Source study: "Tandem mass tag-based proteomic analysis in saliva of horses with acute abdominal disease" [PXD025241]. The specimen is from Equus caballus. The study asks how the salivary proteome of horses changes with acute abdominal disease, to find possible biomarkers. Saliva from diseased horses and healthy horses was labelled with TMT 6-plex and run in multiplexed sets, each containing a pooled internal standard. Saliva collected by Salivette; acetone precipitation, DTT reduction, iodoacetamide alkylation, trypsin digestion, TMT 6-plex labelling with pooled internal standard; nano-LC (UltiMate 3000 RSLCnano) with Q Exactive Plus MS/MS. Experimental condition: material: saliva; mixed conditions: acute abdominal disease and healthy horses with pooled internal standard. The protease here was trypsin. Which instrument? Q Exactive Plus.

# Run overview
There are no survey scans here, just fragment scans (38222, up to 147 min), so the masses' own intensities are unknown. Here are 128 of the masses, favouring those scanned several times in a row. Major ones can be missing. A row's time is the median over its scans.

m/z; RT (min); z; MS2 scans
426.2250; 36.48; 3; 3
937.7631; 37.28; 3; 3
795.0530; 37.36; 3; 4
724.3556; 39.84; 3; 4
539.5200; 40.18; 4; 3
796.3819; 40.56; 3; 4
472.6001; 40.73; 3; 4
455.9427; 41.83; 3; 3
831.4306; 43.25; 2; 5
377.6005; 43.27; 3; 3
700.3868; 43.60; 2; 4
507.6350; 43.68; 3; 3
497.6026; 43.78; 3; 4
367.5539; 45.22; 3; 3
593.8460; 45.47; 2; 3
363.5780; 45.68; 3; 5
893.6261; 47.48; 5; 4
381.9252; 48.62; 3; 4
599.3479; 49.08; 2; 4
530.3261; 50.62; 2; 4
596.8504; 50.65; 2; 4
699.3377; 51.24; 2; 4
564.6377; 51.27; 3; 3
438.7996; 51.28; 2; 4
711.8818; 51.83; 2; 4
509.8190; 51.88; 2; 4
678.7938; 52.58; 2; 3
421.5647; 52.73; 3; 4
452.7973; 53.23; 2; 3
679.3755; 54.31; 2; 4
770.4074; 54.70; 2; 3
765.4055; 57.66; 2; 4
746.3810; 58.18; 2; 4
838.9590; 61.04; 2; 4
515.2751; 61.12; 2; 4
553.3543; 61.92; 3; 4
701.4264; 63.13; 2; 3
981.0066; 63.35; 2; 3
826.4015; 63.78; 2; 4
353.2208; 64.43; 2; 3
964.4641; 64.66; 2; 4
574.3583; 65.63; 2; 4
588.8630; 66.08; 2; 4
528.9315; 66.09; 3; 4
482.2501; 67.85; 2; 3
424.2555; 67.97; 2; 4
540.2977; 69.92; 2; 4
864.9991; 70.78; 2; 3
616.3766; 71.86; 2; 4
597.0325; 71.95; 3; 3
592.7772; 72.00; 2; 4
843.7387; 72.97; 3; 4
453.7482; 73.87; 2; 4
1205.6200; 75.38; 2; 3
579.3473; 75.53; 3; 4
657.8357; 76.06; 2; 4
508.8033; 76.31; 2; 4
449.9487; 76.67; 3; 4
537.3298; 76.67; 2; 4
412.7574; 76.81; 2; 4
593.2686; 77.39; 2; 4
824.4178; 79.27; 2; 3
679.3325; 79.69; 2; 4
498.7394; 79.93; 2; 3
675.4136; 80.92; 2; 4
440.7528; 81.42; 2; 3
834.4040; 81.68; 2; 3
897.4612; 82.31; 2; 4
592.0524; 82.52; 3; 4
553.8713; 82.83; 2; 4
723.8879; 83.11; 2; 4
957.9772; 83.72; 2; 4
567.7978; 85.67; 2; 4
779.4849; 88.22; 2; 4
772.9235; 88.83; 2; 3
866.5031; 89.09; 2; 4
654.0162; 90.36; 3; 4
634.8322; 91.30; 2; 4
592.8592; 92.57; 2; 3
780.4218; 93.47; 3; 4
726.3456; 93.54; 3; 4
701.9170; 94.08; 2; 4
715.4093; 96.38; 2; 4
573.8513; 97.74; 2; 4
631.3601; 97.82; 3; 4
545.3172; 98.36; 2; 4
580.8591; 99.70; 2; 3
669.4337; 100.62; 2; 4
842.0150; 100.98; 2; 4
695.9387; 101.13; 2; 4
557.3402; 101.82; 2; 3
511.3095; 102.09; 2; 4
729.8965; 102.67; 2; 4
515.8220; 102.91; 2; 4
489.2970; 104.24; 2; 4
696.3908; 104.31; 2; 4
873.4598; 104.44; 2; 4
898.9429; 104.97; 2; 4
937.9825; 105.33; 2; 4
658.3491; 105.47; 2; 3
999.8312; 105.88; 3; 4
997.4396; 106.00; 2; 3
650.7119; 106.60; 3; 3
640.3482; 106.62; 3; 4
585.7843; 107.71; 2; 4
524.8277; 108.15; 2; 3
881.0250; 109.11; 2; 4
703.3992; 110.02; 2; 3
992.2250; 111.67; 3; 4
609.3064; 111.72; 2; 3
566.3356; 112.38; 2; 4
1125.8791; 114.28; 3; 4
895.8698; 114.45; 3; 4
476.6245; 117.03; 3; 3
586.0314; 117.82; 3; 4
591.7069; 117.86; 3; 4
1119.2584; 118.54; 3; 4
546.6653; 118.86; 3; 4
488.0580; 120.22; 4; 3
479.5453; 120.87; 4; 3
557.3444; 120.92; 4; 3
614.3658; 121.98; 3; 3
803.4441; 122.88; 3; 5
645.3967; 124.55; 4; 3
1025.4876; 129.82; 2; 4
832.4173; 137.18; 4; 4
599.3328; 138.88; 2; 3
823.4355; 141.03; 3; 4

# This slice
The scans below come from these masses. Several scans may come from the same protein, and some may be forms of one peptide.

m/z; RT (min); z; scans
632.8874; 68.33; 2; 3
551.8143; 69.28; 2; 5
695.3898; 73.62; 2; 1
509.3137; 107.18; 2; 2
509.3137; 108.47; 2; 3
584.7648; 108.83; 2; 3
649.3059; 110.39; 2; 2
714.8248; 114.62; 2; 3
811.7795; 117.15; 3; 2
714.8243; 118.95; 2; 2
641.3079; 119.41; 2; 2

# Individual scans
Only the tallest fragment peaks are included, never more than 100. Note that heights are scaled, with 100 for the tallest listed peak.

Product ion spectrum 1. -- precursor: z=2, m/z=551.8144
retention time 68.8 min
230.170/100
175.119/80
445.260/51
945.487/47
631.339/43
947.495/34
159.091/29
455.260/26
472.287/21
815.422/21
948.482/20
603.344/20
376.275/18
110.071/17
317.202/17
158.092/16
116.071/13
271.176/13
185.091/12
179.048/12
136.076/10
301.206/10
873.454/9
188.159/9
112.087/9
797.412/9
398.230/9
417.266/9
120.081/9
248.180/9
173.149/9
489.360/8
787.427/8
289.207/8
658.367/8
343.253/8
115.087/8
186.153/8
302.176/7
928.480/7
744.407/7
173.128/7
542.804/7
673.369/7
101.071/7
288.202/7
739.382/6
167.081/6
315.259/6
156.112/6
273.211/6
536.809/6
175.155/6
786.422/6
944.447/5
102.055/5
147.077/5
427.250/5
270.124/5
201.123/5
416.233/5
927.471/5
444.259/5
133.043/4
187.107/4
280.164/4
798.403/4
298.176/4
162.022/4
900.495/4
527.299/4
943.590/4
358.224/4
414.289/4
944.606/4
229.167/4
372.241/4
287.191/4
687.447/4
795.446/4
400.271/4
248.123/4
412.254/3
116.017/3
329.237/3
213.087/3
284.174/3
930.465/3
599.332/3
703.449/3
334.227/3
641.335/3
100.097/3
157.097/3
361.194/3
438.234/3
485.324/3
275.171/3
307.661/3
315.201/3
Leading candidate: (tmt)-SQWPSIR
Conf.: 0.95
Source protein: Deoxyribonuclease-1 (DNASE1, Q4AEE3)
Peaks accounted for: [(175.119, "y1"), (288.202, "y2"), (472.287, "y4"), (658.367, "y5"), (786.422, "y6"), (317.202, "b1"), (445.260, "b2"), (631.339, "b3"), (815.422, "b5"), (158.092, "y1-NH3"), (271.176, "y2-NH3"), (455.260, "y4-NH3"), (641.335, "y5-NH3"), (427.250, "b2-H2O"), (797.412, "b5-H2O"), (798.403, "b5-NH3"), (289.207, "a1"), (417.266, "a2"), (603.344, "a3"), (787.427, "a5"), (542.804, "parent-H2O^2"), (280.164, "internal-PSI-H2O"), (298.176, "internal-PSI"), (101.071, "imm. Q"), (112.087, "imm. R-NH3"), (159.091, "imm. W"), (230.170, "whole tag")]

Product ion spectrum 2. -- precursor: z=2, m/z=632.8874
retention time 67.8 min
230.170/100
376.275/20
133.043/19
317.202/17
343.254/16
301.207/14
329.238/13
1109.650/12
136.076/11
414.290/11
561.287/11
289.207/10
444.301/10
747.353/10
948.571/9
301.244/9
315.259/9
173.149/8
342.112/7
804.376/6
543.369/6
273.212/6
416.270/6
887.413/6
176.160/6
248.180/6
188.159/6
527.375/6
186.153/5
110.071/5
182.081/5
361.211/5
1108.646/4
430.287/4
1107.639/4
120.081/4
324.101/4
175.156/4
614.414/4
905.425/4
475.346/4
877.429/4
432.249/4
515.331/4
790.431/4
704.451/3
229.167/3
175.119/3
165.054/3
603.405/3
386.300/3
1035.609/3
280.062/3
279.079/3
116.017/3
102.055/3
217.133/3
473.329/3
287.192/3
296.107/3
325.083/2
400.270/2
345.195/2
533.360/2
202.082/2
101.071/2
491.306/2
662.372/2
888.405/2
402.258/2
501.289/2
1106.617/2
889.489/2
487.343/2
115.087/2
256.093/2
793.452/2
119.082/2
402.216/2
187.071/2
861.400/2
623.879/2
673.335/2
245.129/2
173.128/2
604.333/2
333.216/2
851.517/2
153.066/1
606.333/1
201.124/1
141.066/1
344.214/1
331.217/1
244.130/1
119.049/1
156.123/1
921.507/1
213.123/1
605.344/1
Leading candidate: (tmt)-SPFTQVK(tmt)
Conf.: 0.99
Source protein: Deoxyribonuclease-1 (DNASE1, Q4AEE3)
Peaks accounted for: [(376.275, "y1"), (475.346, "y2"), (603.405, "y3"), (704.451, "y4"), (851.517, "y5"), (948.571, "y6"), (317.202, "b1"), (662.372, "b4"), (790.431, "b5"), (889.489, "b6"), (344.214, "y4-NH3^2"), (289.207, "a1"), (623.879, "parent-H2O^2"), (101.071, "imm. Q"), (120.081, "imm. F"), (230.170, "whole tag")]

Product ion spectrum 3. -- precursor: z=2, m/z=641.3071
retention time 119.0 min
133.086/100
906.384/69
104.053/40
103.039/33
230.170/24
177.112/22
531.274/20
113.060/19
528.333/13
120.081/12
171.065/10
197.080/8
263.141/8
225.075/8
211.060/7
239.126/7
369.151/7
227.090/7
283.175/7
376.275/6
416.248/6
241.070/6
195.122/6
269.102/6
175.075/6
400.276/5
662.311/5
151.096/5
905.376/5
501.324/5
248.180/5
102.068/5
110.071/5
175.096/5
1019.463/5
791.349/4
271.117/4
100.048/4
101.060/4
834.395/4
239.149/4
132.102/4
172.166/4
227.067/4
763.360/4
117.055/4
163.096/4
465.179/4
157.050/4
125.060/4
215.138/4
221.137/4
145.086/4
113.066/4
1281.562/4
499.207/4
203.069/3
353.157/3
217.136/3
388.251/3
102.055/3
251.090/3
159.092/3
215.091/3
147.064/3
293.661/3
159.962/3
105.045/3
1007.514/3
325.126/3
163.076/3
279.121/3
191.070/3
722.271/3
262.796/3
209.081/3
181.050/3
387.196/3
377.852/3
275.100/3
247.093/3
Leading candidate: (tmt)-WDMEDIML
Conf.: 0.99
Source protein: Deoxyribonuclease-1 (DNASE1, Q4AEE3)
Peaks accounted for: [(132.102, "y1"), (263.141, "y2"), (416.248, "b1"), (531.274, "b2"), (662.311, "b3"), (791.349, "b4"), (906.384, "b5"), (1019.463, "b6"), (388.251, "a1"), (763.360, "a4"), (102.055, "imm. E"), (104.053, "imm. M"), (159.092, "imm. W"), (230.170, "whole tag")]

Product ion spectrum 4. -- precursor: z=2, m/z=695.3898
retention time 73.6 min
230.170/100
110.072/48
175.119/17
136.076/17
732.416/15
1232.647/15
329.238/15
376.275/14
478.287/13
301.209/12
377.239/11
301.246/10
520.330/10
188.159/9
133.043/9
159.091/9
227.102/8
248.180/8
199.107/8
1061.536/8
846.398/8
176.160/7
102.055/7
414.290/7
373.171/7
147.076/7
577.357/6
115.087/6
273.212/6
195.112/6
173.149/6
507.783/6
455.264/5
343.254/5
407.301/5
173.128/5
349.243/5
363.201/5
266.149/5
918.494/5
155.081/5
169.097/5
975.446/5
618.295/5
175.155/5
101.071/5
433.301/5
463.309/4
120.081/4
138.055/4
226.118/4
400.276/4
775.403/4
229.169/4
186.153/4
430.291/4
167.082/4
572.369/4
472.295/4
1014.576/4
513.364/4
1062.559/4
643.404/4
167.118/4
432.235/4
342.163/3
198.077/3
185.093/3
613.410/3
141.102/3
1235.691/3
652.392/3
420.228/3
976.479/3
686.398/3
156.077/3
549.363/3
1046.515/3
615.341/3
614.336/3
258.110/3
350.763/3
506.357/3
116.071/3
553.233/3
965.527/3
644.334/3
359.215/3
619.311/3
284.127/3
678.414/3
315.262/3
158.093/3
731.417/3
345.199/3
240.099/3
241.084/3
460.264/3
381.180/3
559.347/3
Leading candidate: (tmt)-VTSSQWPSIR
Conf.: 0.50
Source protein: Deoxyribonuclease-1 (DNASE1, Q4AEE3), if the peptide is right
Peaks accounted for: [(175.119, "y1"), (472.295, "y4"), (1061.536, "y9"), (329.238, "b1"), (430.291, "b2"), (732.416, "b5"), (918.494, "b6"), (158.093, "y1-NH3"), (455.264, "y4-NH3"), (301.246, "a1"), (686.398, "parent-H2O^2"), (101.071, "imm. Q"), (159.091, "imm. W"), (230.170, "whole tag")]

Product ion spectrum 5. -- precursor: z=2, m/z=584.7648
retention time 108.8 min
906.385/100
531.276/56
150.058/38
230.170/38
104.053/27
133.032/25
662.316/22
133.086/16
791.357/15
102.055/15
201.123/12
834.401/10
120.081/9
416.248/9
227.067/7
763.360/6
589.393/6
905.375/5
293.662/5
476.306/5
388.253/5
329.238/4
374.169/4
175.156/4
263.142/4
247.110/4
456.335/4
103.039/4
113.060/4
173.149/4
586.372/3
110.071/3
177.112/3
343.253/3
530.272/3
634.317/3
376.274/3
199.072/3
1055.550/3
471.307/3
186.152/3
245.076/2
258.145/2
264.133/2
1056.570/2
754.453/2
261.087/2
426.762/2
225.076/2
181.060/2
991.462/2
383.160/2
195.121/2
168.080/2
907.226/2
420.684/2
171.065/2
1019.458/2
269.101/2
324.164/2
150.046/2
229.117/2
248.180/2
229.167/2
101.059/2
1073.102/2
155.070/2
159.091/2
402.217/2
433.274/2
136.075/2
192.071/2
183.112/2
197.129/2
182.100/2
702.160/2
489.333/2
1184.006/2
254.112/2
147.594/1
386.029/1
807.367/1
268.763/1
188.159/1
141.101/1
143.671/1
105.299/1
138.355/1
Compared with scan 3, the neutral mass is about 113.08 Da lighter. Shared peaks include that scan's b1, b2, b3, b4 and b5. Shifted by that mass: that scan's y2 to 150.058 (y1 here).
Leading candidate: (tmt)-WDMEDIM
Conf.: 0.98
Source protein: Deoxyribonuclease-1 (DNASE1, Q4AEE3)
Peaks accounted for: [(150.058, "y1"), (263.142, "y2"), (416.248, "b1"), (531.276, "b2"), (662.316, "b3"), (791.357, "b4"), (906.385, "b5"), (388.253, "a1"), (634.317, "a3"), (763.360, "a4"), (201.123, "internal-DI-CO"), (227.067, "internal-ED-H2O"), (229.117, "internal-DI"), (245.076, "internal-ED"), (102.055, "imm. E"), (104.053, "imm. M"), (159.091, "imm. W"), (230.170, "whole tag")]

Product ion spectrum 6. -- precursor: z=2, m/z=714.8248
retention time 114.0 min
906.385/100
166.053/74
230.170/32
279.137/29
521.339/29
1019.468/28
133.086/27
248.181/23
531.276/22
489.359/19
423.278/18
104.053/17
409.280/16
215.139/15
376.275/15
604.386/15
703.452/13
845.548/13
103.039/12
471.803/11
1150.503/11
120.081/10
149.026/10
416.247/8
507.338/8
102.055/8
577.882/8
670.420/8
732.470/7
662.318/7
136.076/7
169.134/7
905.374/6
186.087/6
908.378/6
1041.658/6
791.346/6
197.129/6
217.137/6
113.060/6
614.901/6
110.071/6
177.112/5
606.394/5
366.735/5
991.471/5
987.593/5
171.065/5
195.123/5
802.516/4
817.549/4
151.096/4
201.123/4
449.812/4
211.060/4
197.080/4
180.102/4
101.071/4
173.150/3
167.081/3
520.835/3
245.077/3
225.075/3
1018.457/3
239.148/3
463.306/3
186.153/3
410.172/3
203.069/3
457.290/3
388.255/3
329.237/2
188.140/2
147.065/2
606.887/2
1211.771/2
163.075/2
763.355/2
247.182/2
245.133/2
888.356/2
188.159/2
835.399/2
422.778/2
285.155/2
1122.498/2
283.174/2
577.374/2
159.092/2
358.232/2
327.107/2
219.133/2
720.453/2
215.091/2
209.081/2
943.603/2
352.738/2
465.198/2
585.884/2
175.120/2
Against scan 3, the neutral mass is about 147.04 Da heavier. Recurring here: scan 3's b1, b2, b3, b4, b5 and b6. Moved by the same mass: that scan's y1 to 279.137 (y2 here), y2 to 410.172 (y3 here).
Leading candidate: (tmt)-WDMEDIMLM(ox)
Conf.: 0.99
Source protein: Deoxyribonuclease-1 (DNASE1, Q4AEE3)
Peaks accounted for: [(166.053, "y1"), (279.137, "y2"), (410.172, "y3"), (416.247, "b1"), (531.276, "b2"), (662.318, "b3"), (791.346, "b4"), (906.385, "b5"), (1019.468, "b6"), (1150.503, "b7"), (215.139, "y2-CH4SO"), (388.255, "a1"), (991.471, "a6"), (102.055, "imm. E"), (104.053, "imm. M"), (159.092, "imm. W"), (230.170, "whole tag")]

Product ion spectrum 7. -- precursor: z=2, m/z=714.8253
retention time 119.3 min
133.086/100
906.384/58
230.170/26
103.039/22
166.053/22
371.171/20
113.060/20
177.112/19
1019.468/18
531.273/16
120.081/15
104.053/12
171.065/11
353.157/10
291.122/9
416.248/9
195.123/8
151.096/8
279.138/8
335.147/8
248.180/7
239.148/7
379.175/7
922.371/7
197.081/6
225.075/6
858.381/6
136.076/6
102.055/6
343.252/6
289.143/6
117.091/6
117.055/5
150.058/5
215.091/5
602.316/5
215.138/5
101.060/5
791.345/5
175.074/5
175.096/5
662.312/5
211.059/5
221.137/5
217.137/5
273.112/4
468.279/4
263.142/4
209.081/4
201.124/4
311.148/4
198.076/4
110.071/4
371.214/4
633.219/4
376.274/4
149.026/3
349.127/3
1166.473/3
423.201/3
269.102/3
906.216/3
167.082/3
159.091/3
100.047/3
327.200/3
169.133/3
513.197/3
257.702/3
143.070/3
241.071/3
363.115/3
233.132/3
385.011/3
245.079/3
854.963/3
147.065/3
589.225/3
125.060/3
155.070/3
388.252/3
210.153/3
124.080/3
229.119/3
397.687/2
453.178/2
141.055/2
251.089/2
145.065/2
The same precursor as scan 6, but 5 min later. The peaks in common include scan 6's b1, b2, b3, b5, b6, y1 and y2.
Leading candidate: (tmt)-WDMEDIMLM(ox)
Conf.: 0.75
Runners-up: (tmt)-WDMEDIM(ox)LM (0.25)
The peaks do not settle the modification site.
Source protein: Deoxyribonuclease-1 (DNASE1, Q4AEE3)
Peaks accounted for (top candidate): [(166.053, "y1"), (279.138, "y2"), (416.248, "b1"), (531.273, "b2"), (662.312, "b3"), (906.384, "b5"), (1019.468, "b6"), (215.138, "y2-CH4SO"), (388.252, "a1"), (102.055, "imm. E"), (104.053, "imm. M"), (159.091, "imm. W"), (230.170, "whole tag")]

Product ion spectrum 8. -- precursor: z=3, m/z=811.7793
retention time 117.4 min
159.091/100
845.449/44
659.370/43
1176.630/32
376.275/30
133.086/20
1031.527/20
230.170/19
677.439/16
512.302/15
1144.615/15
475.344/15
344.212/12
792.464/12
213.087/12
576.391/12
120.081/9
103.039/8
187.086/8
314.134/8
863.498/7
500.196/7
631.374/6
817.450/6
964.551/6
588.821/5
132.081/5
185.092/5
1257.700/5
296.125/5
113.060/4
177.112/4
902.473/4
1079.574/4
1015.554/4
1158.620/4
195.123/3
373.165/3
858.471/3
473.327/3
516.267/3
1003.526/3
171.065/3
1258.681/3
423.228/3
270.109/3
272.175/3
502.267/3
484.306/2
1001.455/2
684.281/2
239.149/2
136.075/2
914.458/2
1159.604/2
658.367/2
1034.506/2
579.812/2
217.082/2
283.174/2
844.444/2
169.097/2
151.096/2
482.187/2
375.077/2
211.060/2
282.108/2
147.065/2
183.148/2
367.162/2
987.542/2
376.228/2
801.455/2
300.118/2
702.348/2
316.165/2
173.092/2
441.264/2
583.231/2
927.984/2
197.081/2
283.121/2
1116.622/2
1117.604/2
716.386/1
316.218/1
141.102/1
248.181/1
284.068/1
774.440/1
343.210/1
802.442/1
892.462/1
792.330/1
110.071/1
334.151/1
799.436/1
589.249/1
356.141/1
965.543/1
Leading candidate: (tmt)-NPAFWWLIPDTADTTVK(tmt)
Conf.: 0.99
Source protein: Deoxyribonuclease-1 (DNASE1, Q4AEE3)
Peaks accounted for: [(376.275, "y1"), (475.344, "y2"), (576.391, "y3"), (677.439, "y4"), (792.464, "y5"), (863.498, "y6"), (964.551, "y7"), (1079.574, "y8"), (1176.630, "y9"), (588.821, "y9^2"), (344.212, "b1"), (441.264, "b2"), (512.302, "b3"), (659.370, "b4"), (845.449, "b5"), (1031.527, "b6"), (1144.615, "b7"), (1257.700, "b8"), (1158.620, "y9-H2O"), (1159.604, "y9-NH3"), (579.812, "y9-H2O^2"), (316.218, "a1"), (484.306, "a3"), (631.374, "a4"), (817.450, "a5"), (1116.622, "a7"), (141.102, "internal-PA-CO"), (169.097, "internal-PA"), (173.092, "internal-TA"), (185.092, "internal-PD-CO"), (213.087, "internal-PD"), (217.082, "internal-DT"), (296.125, "internal-PDT-H2O"), (314.134, "internal-PDT"), (316.165, "internal-PAF"), (373.165, "internal-WW"), (500.196, "internal-PDTAD"), (120.081, "imm. F"), (159.091, "imm. W"), (230.170, "whole tag")]

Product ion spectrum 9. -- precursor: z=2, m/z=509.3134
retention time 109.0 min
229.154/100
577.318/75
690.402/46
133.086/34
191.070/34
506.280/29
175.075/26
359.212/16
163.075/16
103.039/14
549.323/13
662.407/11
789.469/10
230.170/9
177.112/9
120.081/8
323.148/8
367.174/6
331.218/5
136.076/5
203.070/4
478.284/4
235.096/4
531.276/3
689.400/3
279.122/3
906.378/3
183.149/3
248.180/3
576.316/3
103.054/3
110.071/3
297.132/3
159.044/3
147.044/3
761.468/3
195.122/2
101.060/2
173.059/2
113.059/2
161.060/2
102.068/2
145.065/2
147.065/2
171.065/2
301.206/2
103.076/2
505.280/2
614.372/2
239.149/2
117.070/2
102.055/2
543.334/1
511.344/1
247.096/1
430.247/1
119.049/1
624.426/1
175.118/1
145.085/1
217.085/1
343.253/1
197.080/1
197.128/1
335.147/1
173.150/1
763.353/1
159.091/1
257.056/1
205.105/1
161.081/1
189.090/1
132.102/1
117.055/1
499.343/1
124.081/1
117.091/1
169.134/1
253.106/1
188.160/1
Leading candidate: (tmt)-EFAIVPL
Conf.: 0.95
Source protein: Deoxyribonuclease-1 (DNASE1, Q4AEE3)
Peaks accounted for: [(132.102, "y1"), (229.154, "y2"), (359.212, "b1"), (506.280, "b2"), (577.318, "b3"), (690.402, "b4"), (789.469, "b5"), (331.218, "a1"), (478.284, "a2"), (549.323, "a3"), (662.407, "a4"), (169.134, "internal-VP-CO"), (197.128, "internal-VP"), (102.055, "imm. E"), (120.081, "imm. F"), (230.170, "whole tag")]

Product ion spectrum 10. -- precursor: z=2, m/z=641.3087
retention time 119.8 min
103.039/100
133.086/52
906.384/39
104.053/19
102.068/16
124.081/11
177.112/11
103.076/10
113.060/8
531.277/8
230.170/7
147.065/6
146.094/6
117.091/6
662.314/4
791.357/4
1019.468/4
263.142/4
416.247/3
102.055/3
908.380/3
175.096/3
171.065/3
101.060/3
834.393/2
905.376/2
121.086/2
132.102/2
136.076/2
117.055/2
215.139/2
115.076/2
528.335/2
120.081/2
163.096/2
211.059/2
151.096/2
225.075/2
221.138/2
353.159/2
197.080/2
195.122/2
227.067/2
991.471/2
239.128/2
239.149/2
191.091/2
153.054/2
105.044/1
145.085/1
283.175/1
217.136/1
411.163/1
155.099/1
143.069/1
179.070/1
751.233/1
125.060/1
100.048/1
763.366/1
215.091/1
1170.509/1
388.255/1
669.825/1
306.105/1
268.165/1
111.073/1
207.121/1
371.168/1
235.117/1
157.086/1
The same precursor as scan 3. Shared peaks include that scan's b1, b2, b3, b4, b5, b6, y1 and y2.
Leading candidate: (tmt)-WDMEDIML
Conf.: 0.99
Source protein: Deoxyribonuclease-1 (DNASE1, Q4AEE3)
Peaks accounted for: [(132.102, "y1"), (263.142, "y2"), (416.247, "b1"), (531.277, "b2"), (662.314, "b3"), (791.357, "b4"), (906.384, "b5"), (1019.468, "b6"), (388.255, "a1"), (763.366, "a4"), (991.471, "a6"), (102.055, "imm. E"), (104.053, "imm. M"), (230.170, "whole tag")]

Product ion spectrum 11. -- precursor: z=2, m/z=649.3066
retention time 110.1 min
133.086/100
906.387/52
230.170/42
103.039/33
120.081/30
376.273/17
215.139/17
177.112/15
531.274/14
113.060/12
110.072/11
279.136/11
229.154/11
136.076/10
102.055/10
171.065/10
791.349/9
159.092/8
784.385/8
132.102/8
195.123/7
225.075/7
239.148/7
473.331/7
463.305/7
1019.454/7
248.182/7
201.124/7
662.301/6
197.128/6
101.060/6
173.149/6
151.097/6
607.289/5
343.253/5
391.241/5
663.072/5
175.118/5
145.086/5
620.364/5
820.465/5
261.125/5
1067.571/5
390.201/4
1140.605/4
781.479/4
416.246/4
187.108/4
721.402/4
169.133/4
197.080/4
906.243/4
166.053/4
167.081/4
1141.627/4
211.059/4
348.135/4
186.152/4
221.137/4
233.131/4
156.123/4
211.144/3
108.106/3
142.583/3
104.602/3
Compared with scan 10, this peptide measures about 16.00 Da heavier. Recurring here: scan 10's b1, b2, b3, b4, b5, b6 and y1. Shifted by that mass: that scan's y2 to 279.136.
Leading candidate: (tmt)-WDMEDIM(ox)L
Conf.: 0.99
Source protein: Deoxyribonuclease-1 (DNASE1, Q4AEE3)
Peaks accounted for: [(132.102, "y1"), (279.136, "y2"), (416.246, "b1"), (531.274, "b2"), (662.301, "b3"), (791.349, "b4"), (906.387, "b5"), (1019.454, "b6"), (215.139, "y2-CH4SO"), (261.125, "y2-H2O"), (102.055, "imm. E"), (159.092, "imm. W"), (230.170, "whole tag")]

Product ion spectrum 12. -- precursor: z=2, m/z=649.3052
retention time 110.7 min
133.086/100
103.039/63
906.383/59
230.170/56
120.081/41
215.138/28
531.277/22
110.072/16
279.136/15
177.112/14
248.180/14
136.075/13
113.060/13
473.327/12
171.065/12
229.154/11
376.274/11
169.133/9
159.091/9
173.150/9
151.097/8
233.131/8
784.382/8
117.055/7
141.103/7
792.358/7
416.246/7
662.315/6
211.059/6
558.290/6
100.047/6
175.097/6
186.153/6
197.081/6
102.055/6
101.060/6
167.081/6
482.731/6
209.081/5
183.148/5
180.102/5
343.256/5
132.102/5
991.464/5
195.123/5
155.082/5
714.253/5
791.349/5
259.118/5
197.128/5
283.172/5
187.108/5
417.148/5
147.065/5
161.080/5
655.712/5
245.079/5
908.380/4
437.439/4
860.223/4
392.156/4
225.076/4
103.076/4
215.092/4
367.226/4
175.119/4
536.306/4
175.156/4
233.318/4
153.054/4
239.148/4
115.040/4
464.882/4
Same precursor as scan 11. The peaks in common include that scan's b1, b2, b3, b4, b5, y1 and y2.
Leading candidate: (tmt)-WDMEDIM(ox)L
Conf.: 0.99
Source protein: Deoxyribonuclease-1 (DNASE1, Q4AEE3)
Peaks accounted for: [(132.102, "y1"), (279.136, "y2"), (416.246, "b1"), (531.277, "b2"), (662.315, "b3"), (791.349, "b4"), (906.383, "b5"), (215.138, "y2-CH4SO"), (102.055, "imm. E"), (159.091, "imm. W"), (230.170, "whole tag")]

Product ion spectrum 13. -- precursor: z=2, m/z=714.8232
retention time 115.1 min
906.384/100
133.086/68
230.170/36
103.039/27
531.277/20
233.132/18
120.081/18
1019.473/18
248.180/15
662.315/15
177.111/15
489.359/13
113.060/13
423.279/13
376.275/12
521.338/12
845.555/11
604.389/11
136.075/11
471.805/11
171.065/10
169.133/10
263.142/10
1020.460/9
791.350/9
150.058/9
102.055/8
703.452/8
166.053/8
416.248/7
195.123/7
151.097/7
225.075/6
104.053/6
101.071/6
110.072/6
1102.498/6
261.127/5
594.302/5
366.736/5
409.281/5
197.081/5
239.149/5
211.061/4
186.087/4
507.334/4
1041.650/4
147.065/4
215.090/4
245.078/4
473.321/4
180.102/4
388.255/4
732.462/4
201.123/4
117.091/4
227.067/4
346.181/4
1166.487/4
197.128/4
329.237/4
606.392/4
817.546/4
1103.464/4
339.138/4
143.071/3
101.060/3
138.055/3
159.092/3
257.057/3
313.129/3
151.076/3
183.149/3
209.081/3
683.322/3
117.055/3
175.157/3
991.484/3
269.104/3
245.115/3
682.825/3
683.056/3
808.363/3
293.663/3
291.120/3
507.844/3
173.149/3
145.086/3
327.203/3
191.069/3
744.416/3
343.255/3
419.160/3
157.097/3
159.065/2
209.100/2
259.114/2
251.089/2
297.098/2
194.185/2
Same precursor as scan 6. A modification may sit on another residue here, which would move the fragments between the two sites. The peaks in common include scan 6's b1, b2, b3, b4, b5 and b6.
Leading candidate: (tmt)-WDMEDIM(ox)LM
Conf.: 0.98
Source protein: Deoxyribonuclease-1 (DNASE1, Q4AEE3)
Peaks accounted for: [(150.058, "y1"), (263.142, "y2"), (416.248, "b1"), (531.277, "b2"), (662.315, "b3"), (791.350, "b4"), (906.384, "b5"), (1019.473, "b6"), (1166.487, "b7"), (346.181, "y3-CH4SO"), (1102.498, "b7-CH4SO"), (388.255, "a1"), (682.825, "parent-CH4SO^2"), (102.055, "imm. E"), (104.053, "imm. M"), (159.092, "imm. W"), (230.170, "whole tag"), (683.322, "parent-CH4SO^2 isotope")]

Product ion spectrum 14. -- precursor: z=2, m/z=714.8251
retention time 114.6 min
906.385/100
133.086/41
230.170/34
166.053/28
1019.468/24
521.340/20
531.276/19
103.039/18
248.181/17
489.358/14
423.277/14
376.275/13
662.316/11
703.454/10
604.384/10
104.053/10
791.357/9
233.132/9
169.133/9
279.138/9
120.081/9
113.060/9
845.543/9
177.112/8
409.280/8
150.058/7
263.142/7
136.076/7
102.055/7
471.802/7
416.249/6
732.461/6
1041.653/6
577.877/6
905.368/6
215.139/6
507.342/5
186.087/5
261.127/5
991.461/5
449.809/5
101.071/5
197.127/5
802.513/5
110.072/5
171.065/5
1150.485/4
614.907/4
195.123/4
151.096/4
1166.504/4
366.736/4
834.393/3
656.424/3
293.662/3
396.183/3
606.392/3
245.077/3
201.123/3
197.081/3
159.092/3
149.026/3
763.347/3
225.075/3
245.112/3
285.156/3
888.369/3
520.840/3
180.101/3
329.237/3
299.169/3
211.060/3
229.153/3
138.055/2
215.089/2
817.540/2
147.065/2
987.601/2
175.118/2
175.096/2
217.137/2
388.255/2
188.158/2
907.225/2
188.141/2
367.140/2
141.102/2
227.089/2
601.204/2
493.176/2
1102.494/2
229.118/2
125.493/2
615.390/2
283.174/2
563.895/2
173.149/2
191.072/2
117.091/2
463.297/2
The same precursor as scan 6. A modification may sit on another residue here, which would move the fragments between the two sites. The peaks in common include that scan's b1, b2, b3, b4, b5 and b6.
Leading candidate: (tmt)-WDMEDIM(ox)LM
Conf.: 0.65
Runners-up: (tmt)-WDMEDIMLM(ox) (0.35)
The peaks do not settle the modification site.
Source protein: Deoxyribonuclease-1 (DNASE1, Q4AEE3)
Peaks accounted for (top candidate): [(150.058, "y1"), (263.142, "y2"), (416.249, "b1"), (531.276, "b2"), (662.316, "b3"), (791.357, "b4"), (906.385, "b5"), (1019.468, "b6"), (1166.504, "b7"), (888.369, "b5-H2O"), (388.255, "a1"), (102.055, "imm. E"), (104.053, "imm. M"), (159.092, "imm. W"), (230.170, "whole tag")]

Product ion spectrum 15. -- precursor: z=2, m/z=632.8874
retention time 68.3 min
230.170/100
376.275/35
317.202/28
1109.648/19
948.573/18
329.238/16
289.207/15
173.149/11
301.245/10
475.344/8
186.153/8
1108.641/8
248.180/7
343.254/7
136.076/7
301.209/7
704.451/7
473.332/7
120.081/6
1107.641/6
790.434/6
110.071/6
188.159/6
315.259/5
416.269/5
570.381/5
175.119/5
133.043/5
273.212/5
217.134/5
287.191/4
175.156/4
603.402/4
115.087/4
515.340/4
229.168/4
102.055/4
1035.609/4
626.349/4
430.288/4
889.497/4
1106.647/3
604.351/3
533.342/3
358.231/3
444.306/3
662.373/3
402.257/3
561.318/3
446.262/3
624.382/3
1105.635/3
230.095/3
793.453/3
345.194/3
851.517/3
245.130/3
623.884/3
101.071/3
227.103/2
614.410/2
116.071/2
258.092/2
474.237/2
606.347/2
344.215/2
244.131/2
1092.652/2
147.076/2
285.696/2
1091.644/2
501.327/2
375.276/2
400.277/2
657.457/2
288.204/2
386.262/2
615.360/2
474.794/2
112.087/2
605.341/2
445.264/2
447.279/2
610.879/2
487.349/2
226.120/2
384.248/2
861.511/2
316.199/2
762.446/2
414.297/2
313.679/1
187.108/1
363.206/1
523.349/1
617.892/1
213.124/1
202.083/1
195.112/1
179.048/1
The same precursor as scan 2. Shared peaks include that scan's b5, b6, y1, y2, y3, y4, y5 and y6.
Leading candidate: (tmt)-SPFTQVK(tmt)
Conf.: 0.98
Source protein: Deoxyribonuclease-1 (DNASE1, Q4AEE3)
Peaks accounted for: [(376.275, "y1"), (475.344, "y2"), (603.402, "y3"), (704.451, "y4"), (851.517, "y5"), (948.573, "y6"), (474.794, "y6^2"), (317.202, "b1"), (561.318, "b3"), (662.373, "b4"), (790.434, "b5"), (889.497, "b6"), (344.215, "y4-NH3^2"), (289.207, "a1"), (386.262, "a2"), (623.884, "parent-H2O^2"), (474.237, "internal-PFTQ"), (101.071, "imm. Q"), (120.081, "imm. F"), (230.170, "whole tag"), (624.382, "parent-H2O^2 isotope")]

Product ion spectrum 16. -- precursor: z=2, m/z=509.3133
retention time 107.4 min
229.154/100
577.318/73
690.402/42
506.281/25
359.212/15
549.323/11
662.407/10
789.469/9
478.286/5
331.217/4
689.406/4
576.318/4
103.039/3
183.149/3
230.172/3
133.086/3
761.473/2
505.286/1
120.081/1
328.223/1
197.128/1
The same precursor as scan 9, but 2 min earlier. The peaks in common include scan 9's b1, b2, b3, b4, b5 and y2.
Leading candidate: (tmt)-EFAIVPL
Conf.: 0.95
Source protein: Deoxyribonuclease-1 (DNASE1, Q4AEE3)
Peaks accounted for: [(229.154, "y2"), (328.223, "y3"), (359.212, "b1"), (506.281, "b2"), (577.318, "b3"), (690.402, "b4"), (789.469, "b5"), (331.217, "a1"), (478.286, "a2"), (549.323, "a3"), (662.407, "a4"), (761.473, "a5"), (197.128, "internal-VP"), (120.081, "imm. F"), (230.172, "whole tag")]

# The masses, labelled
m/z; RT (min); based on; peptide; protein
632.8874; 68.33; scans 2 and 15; (tmt)-SPFTQVK(tmt); DNASE1
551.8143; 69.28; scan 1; (tmt)-SQWPSIR; DNASE1
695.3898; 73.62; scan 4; (tmt)-VTSSQWPSIR (only a guess); DNASE1, if the peptide is right
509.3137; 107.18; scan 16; (tmt)-EFAIVPL; DNASE1
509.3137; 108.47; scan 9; (tmt)-EFAIVPL; DNASE1
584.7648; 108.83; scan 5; (tmt)-WDMEDIM; DNASE1
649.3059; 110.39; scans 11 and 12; (tmt)-WDMEDIM(ox)L; DNASE1
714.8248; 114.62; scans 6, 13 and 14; (tmt)-WDMEDIMLM(ox); DNASE1
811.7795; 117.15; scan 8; (tmt)-NPAFWWLIPDTADTTVK(tmt); DNASE1
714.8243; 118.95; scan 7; (tmt)-WDMEDIMLM(ox) (site uncertain); DNASE1
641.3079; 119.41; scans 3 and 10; (tmt)-WDMEDIML; DNASE1

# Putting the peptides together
- Scans 1, 2, 3, 5, 6, 7, 8, 9, 10, 11, 12, 13, 14, 15 and 16: 7 peptides of Deoxyribonuclease-1 (DNASE1, Q4AEE3). These scans cover residues 142-155, 180-188, 201-207 and 211-227 of its 282 residues. Scan 4 may belong here too.